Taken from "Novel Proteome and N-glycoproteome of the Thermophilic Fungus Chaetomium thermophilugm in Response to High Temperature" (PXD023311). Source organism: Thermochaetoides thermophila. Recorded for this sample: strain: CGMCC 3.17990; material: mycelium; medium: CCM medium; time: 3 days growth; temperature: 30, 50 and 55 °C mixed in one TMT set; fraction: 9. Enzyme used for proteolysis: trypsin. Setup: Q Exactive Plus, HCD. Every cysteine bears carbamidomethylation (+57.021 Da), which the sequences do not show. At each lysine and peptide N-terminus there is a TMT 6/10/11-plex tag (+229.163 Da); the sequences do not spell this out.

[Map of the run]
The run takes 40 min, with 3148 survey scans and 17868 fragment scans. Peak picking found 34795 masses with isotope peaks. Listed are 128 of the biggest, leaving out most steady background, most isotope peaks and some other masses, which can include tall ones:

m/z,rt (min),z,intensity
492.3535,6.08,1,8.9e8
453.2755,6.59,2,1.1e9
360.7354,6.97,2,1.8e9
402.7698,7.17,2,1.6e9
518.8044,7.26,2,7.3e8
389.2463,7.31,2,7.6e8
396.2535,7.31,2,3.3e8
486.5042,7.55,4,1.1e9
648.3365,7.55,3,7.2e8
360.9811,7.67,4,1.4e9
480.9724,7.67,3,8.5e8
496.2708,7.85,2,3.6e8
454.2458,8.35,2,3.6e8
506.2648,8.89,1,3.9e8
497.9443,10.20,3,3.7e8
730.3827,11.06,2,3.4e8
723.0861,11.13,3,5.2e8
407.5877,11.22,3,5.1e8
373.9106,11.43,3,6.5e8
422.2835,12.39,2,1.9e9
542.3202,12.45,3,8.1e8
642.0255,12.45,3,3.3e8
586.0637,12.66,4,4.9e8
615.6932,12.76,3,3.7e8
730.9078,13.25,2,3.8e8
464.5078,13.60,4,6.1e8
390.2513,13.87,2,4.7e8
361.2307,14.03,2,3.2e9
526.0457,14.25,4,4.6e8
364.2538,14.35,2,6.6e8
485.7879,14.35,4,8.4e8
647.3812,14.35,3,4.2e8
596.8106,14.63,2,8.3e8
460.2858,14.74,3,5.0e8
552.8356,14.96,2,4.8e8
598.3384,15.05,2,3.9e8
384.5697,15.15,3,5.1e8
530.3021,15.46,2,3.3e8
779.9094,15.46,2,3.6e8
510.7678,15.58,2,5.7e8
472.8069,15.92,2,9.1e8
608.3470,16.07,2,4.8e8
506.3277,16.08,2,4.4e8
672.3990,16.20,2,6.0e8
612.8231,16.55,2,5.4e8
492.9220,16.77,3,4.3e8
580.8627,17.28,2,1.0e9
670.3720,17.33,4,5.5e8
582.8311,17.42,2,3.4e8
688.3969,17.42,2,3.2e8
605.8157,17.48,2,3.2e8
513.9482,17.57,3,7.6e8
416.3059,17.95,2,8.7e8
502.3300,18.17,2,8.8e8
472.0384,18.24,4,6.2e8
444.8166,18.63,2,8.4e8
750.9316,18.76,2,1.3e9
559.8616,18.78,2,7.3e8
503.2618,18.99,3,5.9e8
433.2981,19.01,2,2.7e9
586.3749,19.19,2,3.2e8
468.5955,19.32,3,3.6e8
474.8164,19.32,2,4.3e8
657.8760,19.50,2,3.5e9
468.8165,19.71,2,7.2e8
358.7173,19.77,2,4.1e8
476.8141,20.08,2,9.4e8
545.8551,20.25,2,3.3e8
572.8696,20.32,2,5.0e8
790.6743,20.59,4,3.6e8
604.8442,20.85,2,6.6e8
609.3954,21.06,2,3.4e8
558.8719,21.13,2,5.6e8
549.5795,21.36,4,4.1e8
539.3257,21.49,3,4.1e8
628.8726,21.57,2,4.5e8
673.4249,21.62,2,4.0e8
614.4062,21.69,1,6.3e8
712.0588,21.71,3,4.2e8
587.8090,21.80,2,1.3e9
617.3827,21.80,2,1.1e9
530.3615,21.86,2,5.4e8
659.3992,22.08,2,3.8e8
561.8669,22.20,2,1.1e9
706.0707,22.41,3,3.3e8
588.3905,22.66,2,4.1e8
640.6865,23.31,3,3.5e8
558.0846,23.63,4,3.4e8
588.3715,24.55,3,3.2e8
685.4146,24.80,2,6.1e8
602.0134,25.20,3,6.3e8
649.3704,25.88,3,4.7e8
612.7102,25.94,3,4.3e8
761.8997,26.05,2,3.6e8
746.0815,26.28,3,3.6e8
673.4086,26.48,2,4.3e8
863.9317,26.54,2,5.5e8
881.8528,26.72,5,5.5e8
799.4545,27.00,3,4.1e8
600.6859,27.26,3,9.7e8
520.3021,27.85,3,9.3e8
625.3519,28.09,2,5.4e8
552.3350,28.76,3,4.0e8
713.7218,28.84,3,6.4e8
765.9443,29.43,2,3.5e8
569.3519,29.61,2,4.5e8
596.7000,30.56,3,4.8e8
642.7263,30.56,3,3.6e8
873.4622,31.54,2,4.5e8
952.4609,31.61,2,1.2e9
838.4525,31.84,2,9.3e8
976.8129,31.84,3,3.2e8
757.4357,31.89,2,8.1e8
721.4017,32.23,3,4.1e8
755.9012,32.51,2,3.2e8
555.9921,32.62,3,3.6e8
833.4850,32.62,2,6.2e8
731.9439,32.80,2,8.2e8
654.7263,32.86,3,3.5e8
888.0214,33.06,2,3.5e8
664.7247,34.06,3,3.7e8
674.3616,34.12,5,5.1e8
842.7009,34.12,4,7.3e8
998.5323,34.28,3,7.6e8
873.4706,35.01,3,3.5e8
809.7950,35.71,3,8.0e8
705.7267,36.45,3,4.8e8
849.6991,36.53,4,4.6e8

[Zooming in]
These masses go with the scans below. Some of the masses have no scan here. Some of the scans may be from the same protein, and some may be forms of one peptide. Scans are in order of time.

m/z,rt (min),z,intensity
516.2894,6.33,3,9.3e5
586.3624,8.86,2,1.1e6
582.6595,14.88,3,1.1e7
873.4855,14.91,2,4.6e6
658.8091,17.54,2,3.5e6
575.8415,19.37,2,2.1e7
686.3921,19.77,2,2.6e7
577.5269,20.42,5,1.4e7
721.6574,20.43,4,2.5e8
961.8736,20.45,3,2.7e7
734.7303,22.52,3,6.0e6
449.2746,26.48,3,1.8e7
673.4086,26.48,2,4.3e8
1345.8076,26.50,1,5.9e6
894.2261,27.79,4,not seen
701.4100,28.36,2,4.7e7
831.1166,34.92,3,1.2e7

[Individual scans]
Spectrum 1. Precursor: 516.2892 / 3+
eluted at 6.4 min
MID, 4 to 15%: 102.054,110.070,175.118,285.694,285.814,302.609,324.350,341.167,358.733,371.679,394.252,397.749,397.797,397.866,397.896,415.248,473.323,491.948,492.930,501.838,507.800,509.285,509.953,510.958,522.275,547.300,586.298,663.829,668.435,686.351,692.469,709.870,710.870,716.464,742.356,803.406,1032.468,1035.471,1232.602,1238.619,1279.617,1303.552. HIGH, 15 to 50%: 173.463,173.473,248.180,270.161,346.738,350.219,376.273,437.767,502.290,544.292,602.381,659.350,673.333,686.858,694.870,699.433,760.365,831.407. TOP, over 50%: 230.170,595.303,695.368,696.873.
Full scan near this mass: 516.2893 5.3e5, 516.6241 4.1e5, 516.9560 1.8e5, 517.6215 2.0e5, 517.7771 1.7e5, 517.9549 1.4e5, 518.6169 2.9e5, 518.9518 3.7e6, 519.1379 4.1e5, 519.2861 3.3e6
Identified fragments: 376.27: y1 +K, 716.46: y4 +PSR, 358.73: y4^2+, 394.25: y5^2+ +A, 437.77: y6^2+ +S, 502.29: y7^2+ +E, 415.25: b2 +GQ, 544.29: b3 +E, 673.33: b4 +E, 760.37: b5 +S, 831.41: b6 +A, 586.30: b9^2+ +PSR, 602.38: y3-NH3, 699.43: y4-NH3, 350.22: y4-NH3^2+, 742.36: b5-H2O, 803.41: a6, 102.05: imm(E), 230.17: whole tag
Possible sequences:
- GQEESAPSRK, near certain, 99%

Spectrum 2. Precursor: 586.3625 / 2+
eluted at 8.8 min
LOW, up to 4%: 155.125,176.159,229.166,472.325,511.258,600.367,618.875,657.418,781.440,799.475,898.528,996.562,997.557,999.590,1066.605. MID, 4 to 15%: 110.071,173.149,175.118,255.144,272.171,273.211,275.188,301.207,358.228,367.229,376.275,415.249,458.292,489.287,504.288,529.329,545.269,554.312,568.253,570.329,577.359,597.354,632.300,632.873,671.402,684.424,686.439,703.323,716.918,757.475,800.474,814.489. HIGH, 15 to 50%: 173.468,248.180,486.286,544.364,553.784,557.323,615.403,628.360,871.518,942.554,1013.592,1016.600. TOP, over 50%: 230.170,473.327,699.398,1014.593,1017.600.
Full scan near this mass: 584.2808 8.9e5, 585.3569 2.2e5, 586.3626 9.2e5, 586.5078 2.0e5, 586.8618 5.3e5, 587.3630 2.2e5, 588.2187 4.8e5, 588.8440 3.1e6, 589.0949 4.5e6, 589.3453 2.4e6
Identified fragments: 376.28: y1 +K, 473.33: y2 +P, 544.36: y3 +A, 615.40: y4 +A, 686.44: y5 +A, 757.48: y6 +A, 814.49: y7 +G, 871.52: y8 +G, 301.21: b1 +A, 358.23: b2 +G, 415.25: b3 +G, 486.29: b4 +A, 557.32: b5 +A, 628.36: b6 +A, 699.40: b7 +A, 273.21: a1, 458.29: a4, 529.33: a5, 600.37: a6, 671.40: a7, 577.36: precursor-H2O^2+, 230.17: whole tag
Possible sequences:
- AGGAAAAPK, near certain, 99%

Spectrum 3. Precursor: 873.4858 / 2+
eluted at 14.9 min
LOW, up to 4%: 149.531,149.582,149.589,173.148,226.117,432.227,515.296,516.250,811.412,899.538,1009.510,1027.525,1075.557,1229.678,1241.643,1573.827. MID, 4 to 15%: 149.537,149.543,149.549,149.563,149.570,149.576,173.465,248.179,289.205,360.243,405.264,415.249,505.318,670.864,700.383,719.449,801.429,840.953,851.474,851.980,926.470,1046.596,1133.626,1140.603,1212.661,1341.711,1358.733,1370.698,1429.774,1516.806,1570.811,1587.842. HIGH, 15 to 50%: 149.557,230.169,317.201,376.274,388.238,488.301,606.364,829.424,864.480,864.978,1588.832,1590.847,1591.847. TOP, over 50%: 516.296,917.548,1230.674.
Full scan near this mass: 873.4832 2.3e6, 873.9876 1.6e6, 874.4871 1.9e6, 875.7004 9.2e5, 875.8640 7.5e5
Identified fragments: 376.27: y1 +K, 505.32: y2 +E, 606.36: y3 +T, 719.45: y4 +L, 917.55: y6 +PT, 1046.60: y7 +E, 1133.63: y8 +S, 1230.67: y9 +P, 1358.73: y10 +Q, 1429.77: y11 +A, 317.20: b1 +S, 388.24: b2 +A, 516.30: b3 +Q, 700.38: b5 +PS, 829.42: b6 +E, 926.47: b7 +P, 1027.53: b8 +T, 1140.60: b9 +L, 1370.70: b11 +TE, 899.54: y6-H2O, 1212.66: y9-H2O, 1341.71: y10-NH3, 670.86: y10-H2O^2+, 811.41: b6-H2O, 1009.51: b8-H2O, 289.21: a1, 360.24: a2, 488.30: a3, 801.43: a6, 864.48: precursor-H2O^2+, 864.98: precursor-NH3^2+, 226.12: internal-QP, 230.17: whole tag
Possible sequences:
- SAQPSEPTLTEK, near certain, 99%

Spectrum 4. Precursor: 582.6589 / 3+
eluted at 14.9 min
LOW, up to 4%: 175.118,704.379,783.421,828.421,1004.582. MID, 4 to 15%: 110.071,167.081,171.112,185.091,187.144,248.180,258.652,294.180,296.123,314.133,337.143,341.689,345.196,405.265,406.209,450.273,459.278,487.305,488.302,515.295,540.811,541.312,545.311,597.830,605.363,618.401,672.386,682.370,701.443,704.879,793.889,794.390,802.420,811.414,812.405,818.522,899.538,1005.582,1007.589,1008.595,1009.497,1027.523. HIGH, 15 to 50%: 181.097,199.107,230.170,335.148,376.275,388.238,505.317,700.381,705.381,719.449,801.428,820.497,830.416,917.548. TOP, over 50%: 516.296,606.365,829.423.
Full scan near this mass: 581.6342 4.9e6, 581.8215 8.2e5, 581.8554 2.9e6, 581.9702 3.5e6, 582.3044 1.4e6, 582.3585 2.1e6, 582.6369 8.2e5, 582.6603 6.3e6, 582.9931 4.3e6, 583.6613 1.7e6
Same neutral mass as scan 3, in a different charge state and at about the same time. Shared peaks include scan 3's b5, b6, b8, y1, y2, y3, y4 and y6.
Identified fragments: 376.28: y1 +K, 505.32: y2 +E, 606.37: y3 +T, 719.45: y4 +L, 820.50: y5 +T, 917.55: y6 +P, 459.28: y6^2+, 388.24: b2 +SA, 516.30: b3 +Q, 700.38: b5 +PS, 829.42: b6 +E, 1027.52: b8 +PT, 487.31: y2-H2O, 701.44: y4-H2O, 899.54: y6-H2O, 450.27: y6-H2O^2+, 682.37: b5-H2O, 811.41: b6-H2O, 488.30: a3, 672.39: a5, 801.43: a6, 167.08: internal-PS-H2O, 171.11: internal-PT-CO, 181.10: internal-PT-H2O, 185.09: internal-PS, 199.11: internal-PT, 296.12: internal-PSE-H2O, 314.13: internal-PSE, 230.17: whole tag
Possible sequences:
- SAQPSEPTLTEK, near certain, 99%

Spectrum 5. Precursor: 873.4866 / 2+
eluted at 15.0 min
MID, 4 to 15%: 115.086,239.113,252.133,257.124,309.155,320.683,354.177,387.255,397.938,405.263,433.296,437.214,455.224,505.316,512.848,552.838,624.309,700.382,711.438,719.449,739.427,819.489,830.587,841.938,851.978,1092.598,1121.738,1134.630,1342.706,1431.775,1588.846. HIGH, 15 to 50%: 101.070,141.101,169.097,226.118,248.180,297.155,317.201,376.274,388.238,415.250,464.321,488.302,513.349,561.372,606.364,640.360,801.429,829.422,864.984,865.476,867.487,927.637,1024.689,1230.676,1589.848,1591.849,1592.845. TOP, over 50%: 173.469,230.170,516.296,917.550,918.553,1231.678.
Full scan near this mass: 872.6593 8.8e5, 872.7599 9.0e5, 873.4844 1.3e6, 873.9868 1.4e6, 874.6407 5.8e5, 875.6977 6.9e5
Same precursor as scan 3 and at about the same time. The peaks in common include that scan's b5, b6, y1, y2, y3, y4, y6 and y9.
Identified fragments: 376.27: y1 +K, 505.32: y2 +E, 606.36: y3 +T, 719.45: y4 +L, 917.55: y6 +PT, 1230.68: y9 +PSE, 317.20: b1 +S, 388.24: b2 +A, 516.30: b3 +Q, 700.38: b5 +PS, 829.42: b6 +E, 488.30: a3, 801.43: a6, 297.16: internal-AQP, 101.07: imm(Q), 230.17: whole tag
Possible sequences:
- SAQPSEPTLTEK, near certain, 99%

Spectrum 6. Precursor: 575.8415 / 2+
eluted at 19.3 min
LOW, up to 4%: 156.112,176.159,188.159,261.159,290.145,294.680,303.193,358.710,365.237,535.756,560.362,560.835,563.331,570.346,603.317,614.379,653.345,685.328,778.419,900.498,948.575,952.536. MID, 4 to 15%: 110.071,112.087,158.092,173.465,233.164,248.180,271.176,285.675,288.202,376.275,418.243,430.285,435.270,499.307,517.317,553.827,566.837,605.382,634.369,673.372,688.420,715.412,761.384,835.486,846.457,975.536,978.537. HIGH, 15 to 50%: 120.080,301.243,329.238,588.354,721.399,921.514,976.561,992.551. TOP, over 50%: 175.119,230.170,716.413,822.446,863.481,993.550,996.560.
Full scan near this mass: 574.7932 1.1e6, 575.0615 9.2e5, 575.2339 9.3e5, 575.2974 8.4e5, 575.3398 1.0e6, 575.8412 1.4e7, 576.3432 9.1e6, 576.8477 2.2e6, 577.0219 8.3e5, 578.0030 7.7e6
Identified fragments: 175.12: y1 +R, 288.20: y2 +L, 435.27: y3 +F, 563.33: y4 +Q, 634.37: y5 +A, 721.40: y6 +S, 822.45: y7 +T, 329.24: b1 +V, 430.29: b2 +T, 517.32: b3 +S, 588.35: b4 +A, 716.41: b5 +Q, 863.48: b6 +F, 976.56: b7 +L, 158.09: y1-NH3, 271.18: y2-NH3, 418.24: y3-NH3, 499.31: b3-H2O, 570.35: b4-H2O, 846.46: b6-NH3, 301.24: a1, 560.36: a4, 688.42: a5, 835.49: a6, 948.58: a7, 566.84: precursor-H2O^2+, 233.16: internal-FL-CO, 261.16: internal-FL, 112.09: imm(R-NH3), 120.08: imm(F), 230.17: whole tag
Possible sequences:
- VTSAQFLR, near certain, 99%

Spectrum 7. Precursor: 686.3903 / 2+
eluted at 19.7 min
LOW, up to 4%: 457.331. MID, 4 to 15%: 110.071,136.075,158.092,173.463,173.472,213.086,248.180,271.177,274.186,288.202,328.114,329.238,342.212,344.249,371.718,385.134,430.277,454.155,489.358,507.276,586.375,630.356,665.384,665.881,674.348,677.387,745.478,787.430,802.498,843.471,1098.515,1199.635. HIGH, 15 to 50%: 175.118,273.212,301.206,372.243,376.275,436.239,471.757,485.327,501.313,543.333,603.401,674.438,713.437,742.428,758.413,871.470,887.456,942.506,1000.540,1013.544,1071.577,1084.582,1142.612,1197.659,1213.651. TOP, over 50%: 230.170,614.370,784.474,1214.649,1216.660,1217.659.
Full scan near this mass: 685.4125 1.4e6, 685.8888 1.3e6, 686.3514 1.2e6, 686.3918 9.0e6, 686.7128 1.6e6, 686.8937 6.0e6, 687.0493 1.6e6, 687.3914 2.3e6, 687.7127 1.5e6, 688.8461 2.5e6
Identified fragments: 175.12: y1 +R, 288.20: y2 +I, 430.28: y4 +AA, 501.31: y5 +A, 630.36: y6 +E, 758.41: y7 +Q, 887.46: y8 +E, 1000.54: y9 +L, 1071.58: y10 +A, 301.21: b1 +A, 372.24: b2 +A, 485.33: b3 +L, 614.37: b4 +E, 742.43: b5 +Q, 871.47: b6 +E, 942.51: b7 +A, 1013.54: b8 +A, 1084.58: b9 +A, 1197.66: b10 +I, 158.09: y1-NH3, 271.18: y2-NH3, 342.21: y3-NH3, 273.21: a1, 344.25: a2, 457.33: a3, 586.38: a4, 843.47: a6, 677.39: precursor-H2O^2+, 230.17: whole tag
Possible sequences:
- AALEQEAAAIR, near certain, 99%

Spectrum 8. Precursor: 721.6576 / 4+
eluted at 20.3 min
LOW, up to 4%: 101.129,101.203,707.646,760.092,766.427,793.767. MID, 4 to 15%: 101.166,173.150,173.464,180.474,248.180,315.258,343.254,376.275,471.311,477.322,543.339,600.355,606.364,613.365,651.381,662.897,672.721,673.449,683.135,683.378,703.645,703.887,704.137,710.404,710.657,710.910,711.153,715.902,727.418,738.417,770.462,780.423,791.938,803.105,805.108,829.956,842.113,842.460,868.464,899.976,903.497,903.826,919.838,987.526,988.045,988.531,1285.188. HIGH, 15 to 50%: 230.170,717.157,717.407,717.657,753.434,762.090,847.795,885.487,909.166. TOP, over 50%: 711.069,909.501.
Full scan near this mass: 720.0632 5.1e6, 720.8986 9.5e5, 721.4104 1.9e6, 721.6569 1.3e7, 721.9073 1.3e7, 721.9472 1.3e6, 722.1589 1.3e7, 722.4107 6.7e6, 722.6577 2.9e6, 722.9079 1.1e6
Identified fragments: 376.28: y1 +K, 477.32: y2 +T, 606.36: y3 +E, 753.43: y4 +F, 868.46: y5 +D, 613.37: y6^2+ +K, 662.90: y7^2+ +V, 727.42: y8^2+ +E, 791.94: y9^2+ +E, 899.98: y11^2+ +SE, 738.42: y13^3+ +GK, 762.09: y14^3+ +A, 805.11: y15^3+ +E, 847.80: y16^3+ +Q, 343.25: b1 +L, 471.31: b2 +Q, 600.36: b3 +E, 543.34: b6^2+ +AGK, 651.38: b8^2+ +SE, 715.90: b9^2+ +E, 780.42: b10^2+ +E, 829.96: b11^2+ +V, 672.72: b12^3+ +K, 711.07: b13^3+ +D, 760.09: b14^3+ +F, 803.11: b15^3+ +E, 710.40: b5-H2O, 315.26: a1, 717.16: precursor-H2O^4+, 717.41: precursor-NH3^4+, 230.17: whole tag, 717.66: precursor-NH3^4+ 13C
Possible sequences:
- LQEAGKSEEEVKDFETK, near certain, 99%

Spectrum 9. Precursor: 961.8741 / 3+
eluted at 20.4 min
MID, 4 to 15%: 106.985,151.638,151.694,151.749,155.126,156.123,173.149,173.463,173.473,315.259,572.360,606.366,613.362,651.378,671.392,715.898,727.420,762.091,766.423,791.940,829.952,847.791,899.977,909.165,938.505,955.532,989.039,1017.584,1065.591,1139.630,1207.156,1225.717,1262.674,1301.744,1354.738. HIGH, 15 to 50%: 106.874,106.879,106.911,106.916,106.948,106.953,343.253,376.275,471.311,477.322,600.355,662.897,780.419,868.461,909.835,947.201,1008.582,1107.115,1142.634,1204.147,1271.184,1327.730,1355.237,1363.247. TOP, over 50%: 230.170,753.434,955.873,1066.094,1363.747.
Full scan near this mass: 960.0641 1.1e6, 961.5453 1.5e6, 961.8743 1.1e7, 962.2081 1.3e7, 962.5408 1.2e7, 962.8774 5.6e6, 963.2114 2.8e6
The same neutral mass as scan 8, in a different charge state and at about the same time. Recurring here: that scan's y5, y6^2+, y7^2+, y8^2+, y9^2+, y11^2+, y14^3+ and y16^3+.
Identified fragments: 376.28: y1 +K, 477.32: y2 +T, 606.37: y3 +E, 753.43: y4 +F, 868.46: y5 +D, 1225.72: y6 +K, 613.36: y6^2+, 662.90: y7^2+ +V, 727.42: y8^2+ +E, 791.94: y9^2+ +E, 899.98: y11^2+ +SE, 1107.12: y13^2+ +GK, 1142.63: y14^2+ +A, 762.09: y14^3+, 1207.16: y15^2+ +E, 1271.18: y16^2+ +Q, 847.79: y16^3+, 343.25: b1 +L, 471.31: b2 +Q, 600.36: b3 +E, 671.39: b4 +A, 1301.74: b8, 651.38: b8^2+, 715.90: b9^2+ +E, 780.42: b10^2+ +E, 829.95: b11^2+ +V, 1008.58: b12^2+ +K, 1066.09: b13^2+ +D, 1139.63: b14^2+ +F, 1204.15: b15^2+ +E, 1262.67: y16-NH3^2+, 315.26: a1, 572.36: a3, 955.87: precursor-H2O^3+, 230.17: whole tag
Possible sequences:
- LQEAGKSEEEVKDFETK, near certain, 99%

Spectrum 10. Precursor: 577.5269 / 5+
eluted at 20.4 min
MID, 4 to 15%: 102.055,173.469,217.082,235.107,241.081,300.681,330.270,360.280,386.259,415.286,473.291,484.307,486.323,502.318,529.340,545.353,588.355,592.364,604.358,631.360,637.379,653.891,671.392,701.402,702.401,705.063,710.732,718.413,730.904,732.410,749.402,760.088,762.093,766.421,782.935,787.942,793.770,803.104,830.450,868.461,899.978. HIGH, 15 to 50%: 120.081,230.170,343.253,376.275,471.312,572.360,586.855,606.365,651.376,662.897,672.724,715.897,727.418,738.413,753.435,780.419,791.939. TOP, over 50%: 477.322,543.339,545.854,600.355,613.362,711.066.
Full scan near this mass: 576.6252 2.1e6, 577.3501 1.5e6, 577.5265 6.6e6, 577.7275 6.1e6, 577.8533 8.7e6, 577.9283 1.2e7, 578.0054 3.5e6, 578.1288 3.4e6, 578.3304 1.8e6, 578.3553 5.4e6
Same neutral mass as scan 9, at another charge and at about the same time. The peaks in common include that scan's y4, y5, y6^2+, y7^2+, y8^2+, y9^2+, y11^2+ and y14^3+.
Identified fragments: 376.28: y1 +K, 477.32: y2 +T, 606.37: y3 +E, 753.44: y4 +F, 868.46: y5 +D, 613.36: y6^2+ +K, 662.90: y7^2+ +V, 727.42: y8^2+ +E, 791.94: y9^2+ +E, 899.98: y11^2+ +SE, 738.41: y13^3+ +GK, 762.09: y14^3+ +A, 343.25: b1 +L, 471.31: b2 +Q, 600.36: b3 +E, 671.39: b4 +A, 543.34: b6^2+ +GK, 586.86: b7^2+ +S, 651.38: b8^2+ +E, 715.90: b9^2+ +E, 780.42: b10^2+ +E, 672.72: b12^3+ +VK, 711.07: b13^3+ +D, 760.09: b14^3+ +F, 803.10: b15^3+ +E, 588.36: y3-H2O, 604.36: y6-H2O^2+, 653.89: y7-H2O^2+, 718.41: y8-H2O^2+, 782.94: y9-H2O^2+, 572.36: a3, 217.08: internal-SE, 415.29: internal-GK, 473.29: internal-KD, 484.31: internal-GKS-H2O, 486.32: internal-AGK, 502.32: internal-GKS, 631.36: internal-GKSE, 701.40: internal-EVKD, 749.40: internal-KDFE, 102.06: imm(E), 120.08: imm(F), 230.17: whole tag
Possible sequences:
- LQEAGKSEEEVKDFETK, near certain, 99%

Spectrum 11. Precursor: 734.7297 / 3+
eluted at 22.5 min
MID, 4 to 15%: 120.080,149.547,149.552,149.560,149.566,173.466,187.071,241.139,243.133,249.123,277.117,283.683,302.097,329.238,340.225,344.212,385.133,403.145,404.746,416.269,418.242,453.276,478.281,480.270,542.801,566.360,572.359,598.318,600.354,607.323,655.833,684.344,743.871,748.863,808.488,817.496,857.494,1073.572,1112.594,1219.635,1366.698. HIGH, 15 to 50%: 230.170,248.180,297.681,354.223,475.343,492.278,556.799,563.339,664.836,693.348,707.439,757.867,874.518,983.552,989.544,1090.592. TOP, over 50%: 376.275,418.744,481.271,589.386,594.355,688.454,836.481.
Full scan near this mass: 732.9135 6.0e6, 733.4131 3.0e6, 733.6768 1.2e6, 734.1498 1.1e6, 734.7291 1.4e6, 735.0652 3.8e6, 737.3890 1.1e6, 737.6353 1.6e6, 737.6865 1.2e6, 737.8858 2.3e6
Identified fragments: 376.28: y1 +K, 475.34: y2 +V, 589.39: y3 +N, 688.45: y4 +V, 817.50: y5 +E, 874.52: y6 +G, 989.54: y7 +D, 1090.59: y8 +T, 1219.64: y9 +E, 1366.70: y10 +F, 344.21: b2 +GG, 481.27: b3 +H, 241.14: b3^2+, 594.36: b4 +I, 297.68: b4^2+, 707.44: b5 +L, 354.22: b5^2+, 836.48: b6 +E, 418.74: b6^2+, 983.55: b7 +F, 492.28: b7^2+, 1112.59: b8 +E, 556.80: b8^2+, 607.32: b9^2+ +T, 664.84: b10^2+ +D, 693.35: b11^2+ +G, 757.87: b12^2+ +E, 572.36: y3-NH3, 857.49: y6-NH3, 1073.57: y8-NH3, 598.32: b9-H2O^2+, 655.83: b10-H2O^2+, 684.34: b11-H2O^2+, 748.86: b12-H2O^2+, 453.28: a3, 566.36: a4, 808.49: a6, 187.07: internal-GE, 243.13: internal-LE, 249.12: internal-EF-CO, 277.12: internal-EF, 302.10: internal-DGE, 403.15: internal-ETDG, 120.08: imm(F), 230.17: whole tag
Possible sequences:
- GGHILEFETDGEVNVK, near certain, 99%

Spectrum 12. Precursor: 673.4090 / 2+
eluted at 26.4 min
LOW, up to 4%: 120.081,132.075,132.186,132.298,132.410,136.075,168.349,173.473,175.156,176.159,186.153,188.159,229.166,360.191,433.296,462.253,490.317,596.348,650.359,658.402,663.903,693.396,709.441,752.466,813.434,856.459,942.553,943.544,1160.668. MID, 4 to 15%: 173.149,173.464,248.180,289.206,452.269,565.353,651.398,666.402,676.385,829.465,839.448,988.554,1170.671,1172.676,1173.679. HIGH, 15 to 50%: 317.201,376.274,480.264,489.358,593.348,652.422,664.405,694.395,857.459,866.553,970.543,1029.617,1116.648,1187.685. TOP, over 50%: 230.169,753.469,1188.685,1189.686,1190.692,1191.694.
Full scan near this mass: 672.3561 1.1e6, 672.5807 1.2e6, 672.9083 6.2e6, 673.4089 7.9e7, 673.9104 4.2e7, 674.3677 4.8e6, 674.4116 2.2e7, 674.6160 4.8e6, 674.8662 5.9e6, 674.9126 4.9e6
Identified fragments: 376.27: y1 +K, 489.36: y2 +L, 652.42: y3 +Y, 753.47: y4 +T, 866.55: y5 +L, 1029.62: y6 +Y, 317.20: b1 +S, 480.26: b2 +Y, 593.35: b3 +L, 694.40: b4 +T, 857.46: b5 +Y, 970.54: b6 +L, 462.25: b2-H2O, 676.39: b4-H2O, 839.45: b5-H2O, 289.21: a1, 452.27: a2, 565.35: a3, 666.40: a4, 829.47: a5, 942.55: a6, 664.41: precursor-H2O^2+, 136.08: imm(Y), 230.17: whole tag
Possible sequences:
- SYLTYLK, near certain, 99%

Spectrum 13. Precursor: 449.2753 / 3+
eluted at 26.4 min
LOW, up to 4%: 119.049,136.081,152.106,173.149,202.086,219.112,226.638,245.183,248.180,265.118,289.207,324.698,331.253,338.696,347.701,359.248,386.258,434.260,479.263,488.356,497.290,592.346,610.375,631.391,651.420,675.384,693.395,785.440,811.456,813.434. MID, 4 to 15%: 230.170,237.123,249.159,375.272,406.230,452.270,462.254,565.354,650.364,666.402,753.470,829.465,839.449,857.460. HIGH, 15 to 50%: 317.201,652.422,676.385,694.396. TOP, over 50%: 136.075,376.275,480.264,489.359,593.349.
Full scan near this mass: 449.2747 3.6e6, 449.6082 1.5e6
The same neutral mass as scan 12, in a different charge state and at about the same time. Shared peaks include scan 12's b2, b3, b4, b5, y1, y2, y3 and y4.
Identified fragments: 376.28: y1 +K, 489.36: y2 +L, 245.18: y2^2+, 652.42: y3 +Y, 753.47: y4 +T, 317.20: b1 +S, 480.26: b2 +Y, 593.35: b3 +L, 694.40: b4 +T, 857.46: b5 +Y, 359.25: y1-NH3, 462.25: b2-H2O, 676.39: b4-H2O, 839.45: b5-H2O, 289.21: a1, 452.27: a2, 565.35: a3, 666.40: a4, 829.47: a5, 237.12: internal-TY-CO, 265.12: internal-TY, 136.08: imm(Y), 230.17: whole tag
Possible sequences:
- SYLTYLK, near certain, 99%

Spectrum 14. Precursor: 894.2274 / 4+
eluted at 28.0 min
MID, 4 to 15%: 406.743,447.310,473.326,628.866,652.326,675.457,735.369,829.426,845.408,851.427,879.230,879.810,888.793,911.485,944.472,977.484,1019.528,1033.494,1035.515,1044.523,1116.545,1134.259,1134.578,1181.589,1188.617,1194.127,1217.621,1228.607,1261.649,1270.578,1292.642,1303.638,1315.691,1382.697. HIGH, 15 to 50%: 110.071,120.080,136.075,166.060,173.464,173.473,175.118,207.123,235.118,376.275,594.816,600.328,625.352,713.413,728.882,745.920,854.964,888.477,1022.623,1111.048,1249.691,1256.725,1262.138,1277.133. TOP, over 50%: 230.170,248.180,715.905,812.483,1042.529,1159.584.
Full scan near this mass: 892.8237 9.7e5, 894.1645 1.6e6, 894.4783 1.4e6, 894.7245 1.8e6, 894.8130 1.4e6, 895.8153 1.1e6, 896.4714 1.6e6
Identified fragments: 175.12: y1 +R, 1188.62: y9, 594.82: y9^2+, 1303.64: y10 +D, 652.33: y10^2+, 944.47: y15^2+, 1042.53: y17^2+ +PV, 1111.05: y18^2+ +H, 1159.58: y19^2+ +P, 851.43: y21^3+ +PH, 600.33: b3 +NQQ, 713.41: b4 +L, 812.48: b5 +V, 1022.62: b7 +PL, 1256.73: b9 +PH, 628.87: b9^2+, 745.92: b11^2+ +PH, 110.07: imm(H), 120.08: imm(F), 136.08: imm(Y), 230.17: whole tag
Possible sequences:
- NQQLVPLPHPHPVNEILDDYLAFERPHR, very likely, 90%

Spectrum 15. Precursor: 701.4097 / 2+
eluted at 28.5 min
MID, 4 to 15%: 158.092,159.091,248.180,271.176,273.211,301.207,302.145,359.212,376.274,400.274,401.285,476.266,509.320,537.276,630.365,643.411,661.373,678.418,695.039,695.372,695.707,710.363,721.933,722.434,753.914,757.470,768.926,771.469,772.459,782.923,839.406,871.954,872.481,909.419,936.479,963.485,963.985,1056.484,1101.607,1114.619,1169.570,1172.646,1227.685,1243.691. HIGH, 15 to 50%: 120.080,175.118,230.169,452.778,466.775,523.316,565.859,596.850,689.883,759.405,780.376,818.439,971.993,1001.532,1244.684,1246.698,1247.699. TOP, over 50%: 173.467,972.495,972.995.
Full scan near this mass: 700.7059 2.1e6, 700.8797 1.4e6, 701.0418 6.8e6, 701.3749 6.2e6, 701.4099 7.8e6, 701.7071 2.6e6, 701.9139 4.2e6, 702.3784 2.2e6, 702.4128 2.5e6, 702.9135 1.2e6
Identified fragments: 175.12: y1 +R, 401.29: y3 +LL, 643.41: y5 +LE, 772.46: y6 +E, 1101.61: y9 +VTE, 301.21: b1 +A, 400.27: b2 +V, 630.37: b4 +TE, 759.41: b5 +E, 872.48: b6 +L, 1001.53: b7 +E, 1114.62: b8 +L, 1227.69: b9 +L, 158.09: y1-NH3, 271.18: y2-NH3, 273.21: a1, 230.17: whole tag
Possible sequences:
- AVTEELELLR, near certain, 99%
Likely co-fragmented peptide: EKSELFEGWAFGSR/3 at m/z 701.04, with 537.28: y5, 780.38: y7, 909.42: y8, 1056.48: y9, 1169.57: y10

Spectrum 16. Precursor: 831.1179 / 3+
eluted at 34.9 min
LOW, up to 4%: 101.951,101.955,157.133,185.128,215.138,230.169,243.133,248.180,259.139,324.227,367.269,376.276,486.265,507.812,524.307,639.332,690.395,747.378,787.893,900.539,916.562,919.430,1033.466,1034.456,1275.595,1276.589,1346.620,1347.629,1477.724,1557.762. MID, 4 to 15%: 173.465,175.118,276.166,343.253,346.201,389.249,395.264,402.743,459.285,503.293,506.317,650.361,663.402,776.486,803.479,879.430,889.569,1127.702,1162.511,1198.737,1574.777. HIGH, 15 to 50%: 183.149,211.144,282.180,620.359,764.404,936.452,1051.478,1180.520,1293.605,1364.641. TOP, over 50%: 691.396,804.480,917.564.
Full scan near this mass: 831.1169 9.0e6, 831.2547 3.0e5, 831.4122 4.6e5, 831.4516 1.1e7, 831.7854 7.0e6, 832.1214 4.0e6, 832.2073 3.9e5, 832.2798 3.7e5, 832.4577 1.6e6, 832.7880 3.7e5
Identified fragments: 175.12: y1 +R, 276.17: y2 +T, 389.25: y3 +I, 503.29: y4 +N, 650.36: y5 +F, 764.40: y6 +N, 879.43: y7 +D, 936.45: y8 +G, 1051.48: y9 +D, 1180.52: y10 +E, 1293.61: y11 +L, 1364.64: y12 +A, 1477.72: y13 +I, 1574.78: y14 +P, 787.89: y14^2+, 343.25: b1 +L, 506.32: b2 +Y, 620.36: b3 +N, 691.40: b4 +A, 804.48: b5 +L, 917.56: b6 +L, 1127.70: b8 +PI, 1198.74: b9 +A, 259.14: y2-NH3, 486.27: y4-NH3, 747.38: y6-NH3, 919.43: y8-NH3, 1033.47: y9-H2O, 1034.46: y9-NH3, 1162.51: y10-H2O, 1275.60: y11-H2O, 1276.59: y11-NH3, 1346.62: y12-H2O, 1557.76: y14-NH3, 900.54: b6-NH3, 663.40: a4, 776.49: a5, 889.57: a6, 157.13: internal-AL-CO, 183.15: internal-LP-CO, 185.13: internal-AL, 211.14: internal-LP, 215.14: internal-IT, 243.13: internal-LE, 282.18: internal-PIA, 324.23: internal-LLP, 395.26: internal-ALLP, 524.31: internal-PIALE, 639.33: internal-PIALED, 230.17: whole tag, 1347.63: y12-H2O 13C
Possible sequences:
- LYNALLPIALEDGDNFNITR, near certain, 99%

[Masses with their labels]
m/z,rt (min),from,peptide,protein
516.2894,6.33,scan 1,GQEESAPSRK,HTH La-type RNA-binding domain-containing protein (G0S0G5)
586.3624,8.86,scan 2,AGGAAAAPK,GYF domain-containing protein (G0SG34)
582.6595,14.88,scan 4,SAQPSEPTLTEK,GYF domain-containing protein (G0SG34)
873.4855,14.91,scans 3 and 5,SAQPSEPTLTEK,GYF domain-containing protein (G0SG34)
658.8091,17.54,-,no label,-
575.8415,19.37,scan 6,VTSAQFLR,General negative regulator of transcription subunit 1 (G0SAL9)
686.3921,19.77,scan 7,AALEQEAAAIR,GYF domain-containing protein (G0SG34)
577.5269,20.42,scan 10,LQEAGKSEEEVKDFETK,Translationally-controlled tumor protein homolog (G0SHH3)
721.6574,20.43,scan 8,LQEAGKSEEEVKDFETK,Translationally-controlled tumor protein homolog (G0SHH3)
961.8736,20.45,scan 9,LQEAGKSEEEVKDFETK,Translationally-controlled tumor protein homolog (G0SHH3)
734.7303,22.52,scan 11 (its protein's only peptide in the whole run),GGHILEFETDGEVNVK,Alpha-acetolactate decarboxylase (G0S2Z2) (rests on one peptide)
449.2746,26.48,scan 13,SYLTYLK,Translationally-controlled tumor protein homolog (G0SHH3)
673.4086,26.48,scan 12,SYLTYLK,Translationally-controlled tumor protein homolog (G0SHH3)
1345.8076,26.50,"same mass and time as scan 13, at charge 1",SYLTYLK,Translationally-controlled tumor protein homolog (G0SHH3)
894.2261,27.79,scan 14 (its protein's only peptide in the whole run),NQQLVPLPHPHPVNEILDDYLAFERPHR,Chromatin modification-related protein EAF3 (G0S244) (rests on one peptide)
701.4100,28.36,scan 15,AVTEELELLR,HTH La-type RNA-binding domain-containing protein (G0S0G5)
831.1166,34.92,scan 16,LYNALLPIALEDGDNFNITR,General negative regulator of transcription subunit 1 (G0SAL9)

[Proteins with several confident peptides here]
- Scans 1 and 15: 2 peptides of HTH La-type RNA-binding domain-containing protein (CTHT_0009940, G0S0G5, Chaetomium thermophilum). These scans cover residues 303-312 and 694-703 of its 1051 residues.
- Scans 2, 3, 4, 5 and 7: 3 peptides of GYF domain-containing protein (CTHT_0064880, G0SG34, Chaetomium thermophilum). These scans cover residues 1089-1100, 1206-1216 and 1256-1264 of its 1505 residues.
- Scans 6 and 16: 2 peptides of General negative regulator of transcription subunit 1 (CTHT_0042750, G0SAL9, Chaetomium thermophilum). These scans cover residues 371-398 of its 2193 residues.
- Scans 8, 9, 10, 12 and 13: 2 peptides of Translationally-controlled tumor protein homolog (CTHT_0070020, G0SHH3, Chaetomium thermophilum). These scans cover residues 83-89 and 99-115 of its 170 residues.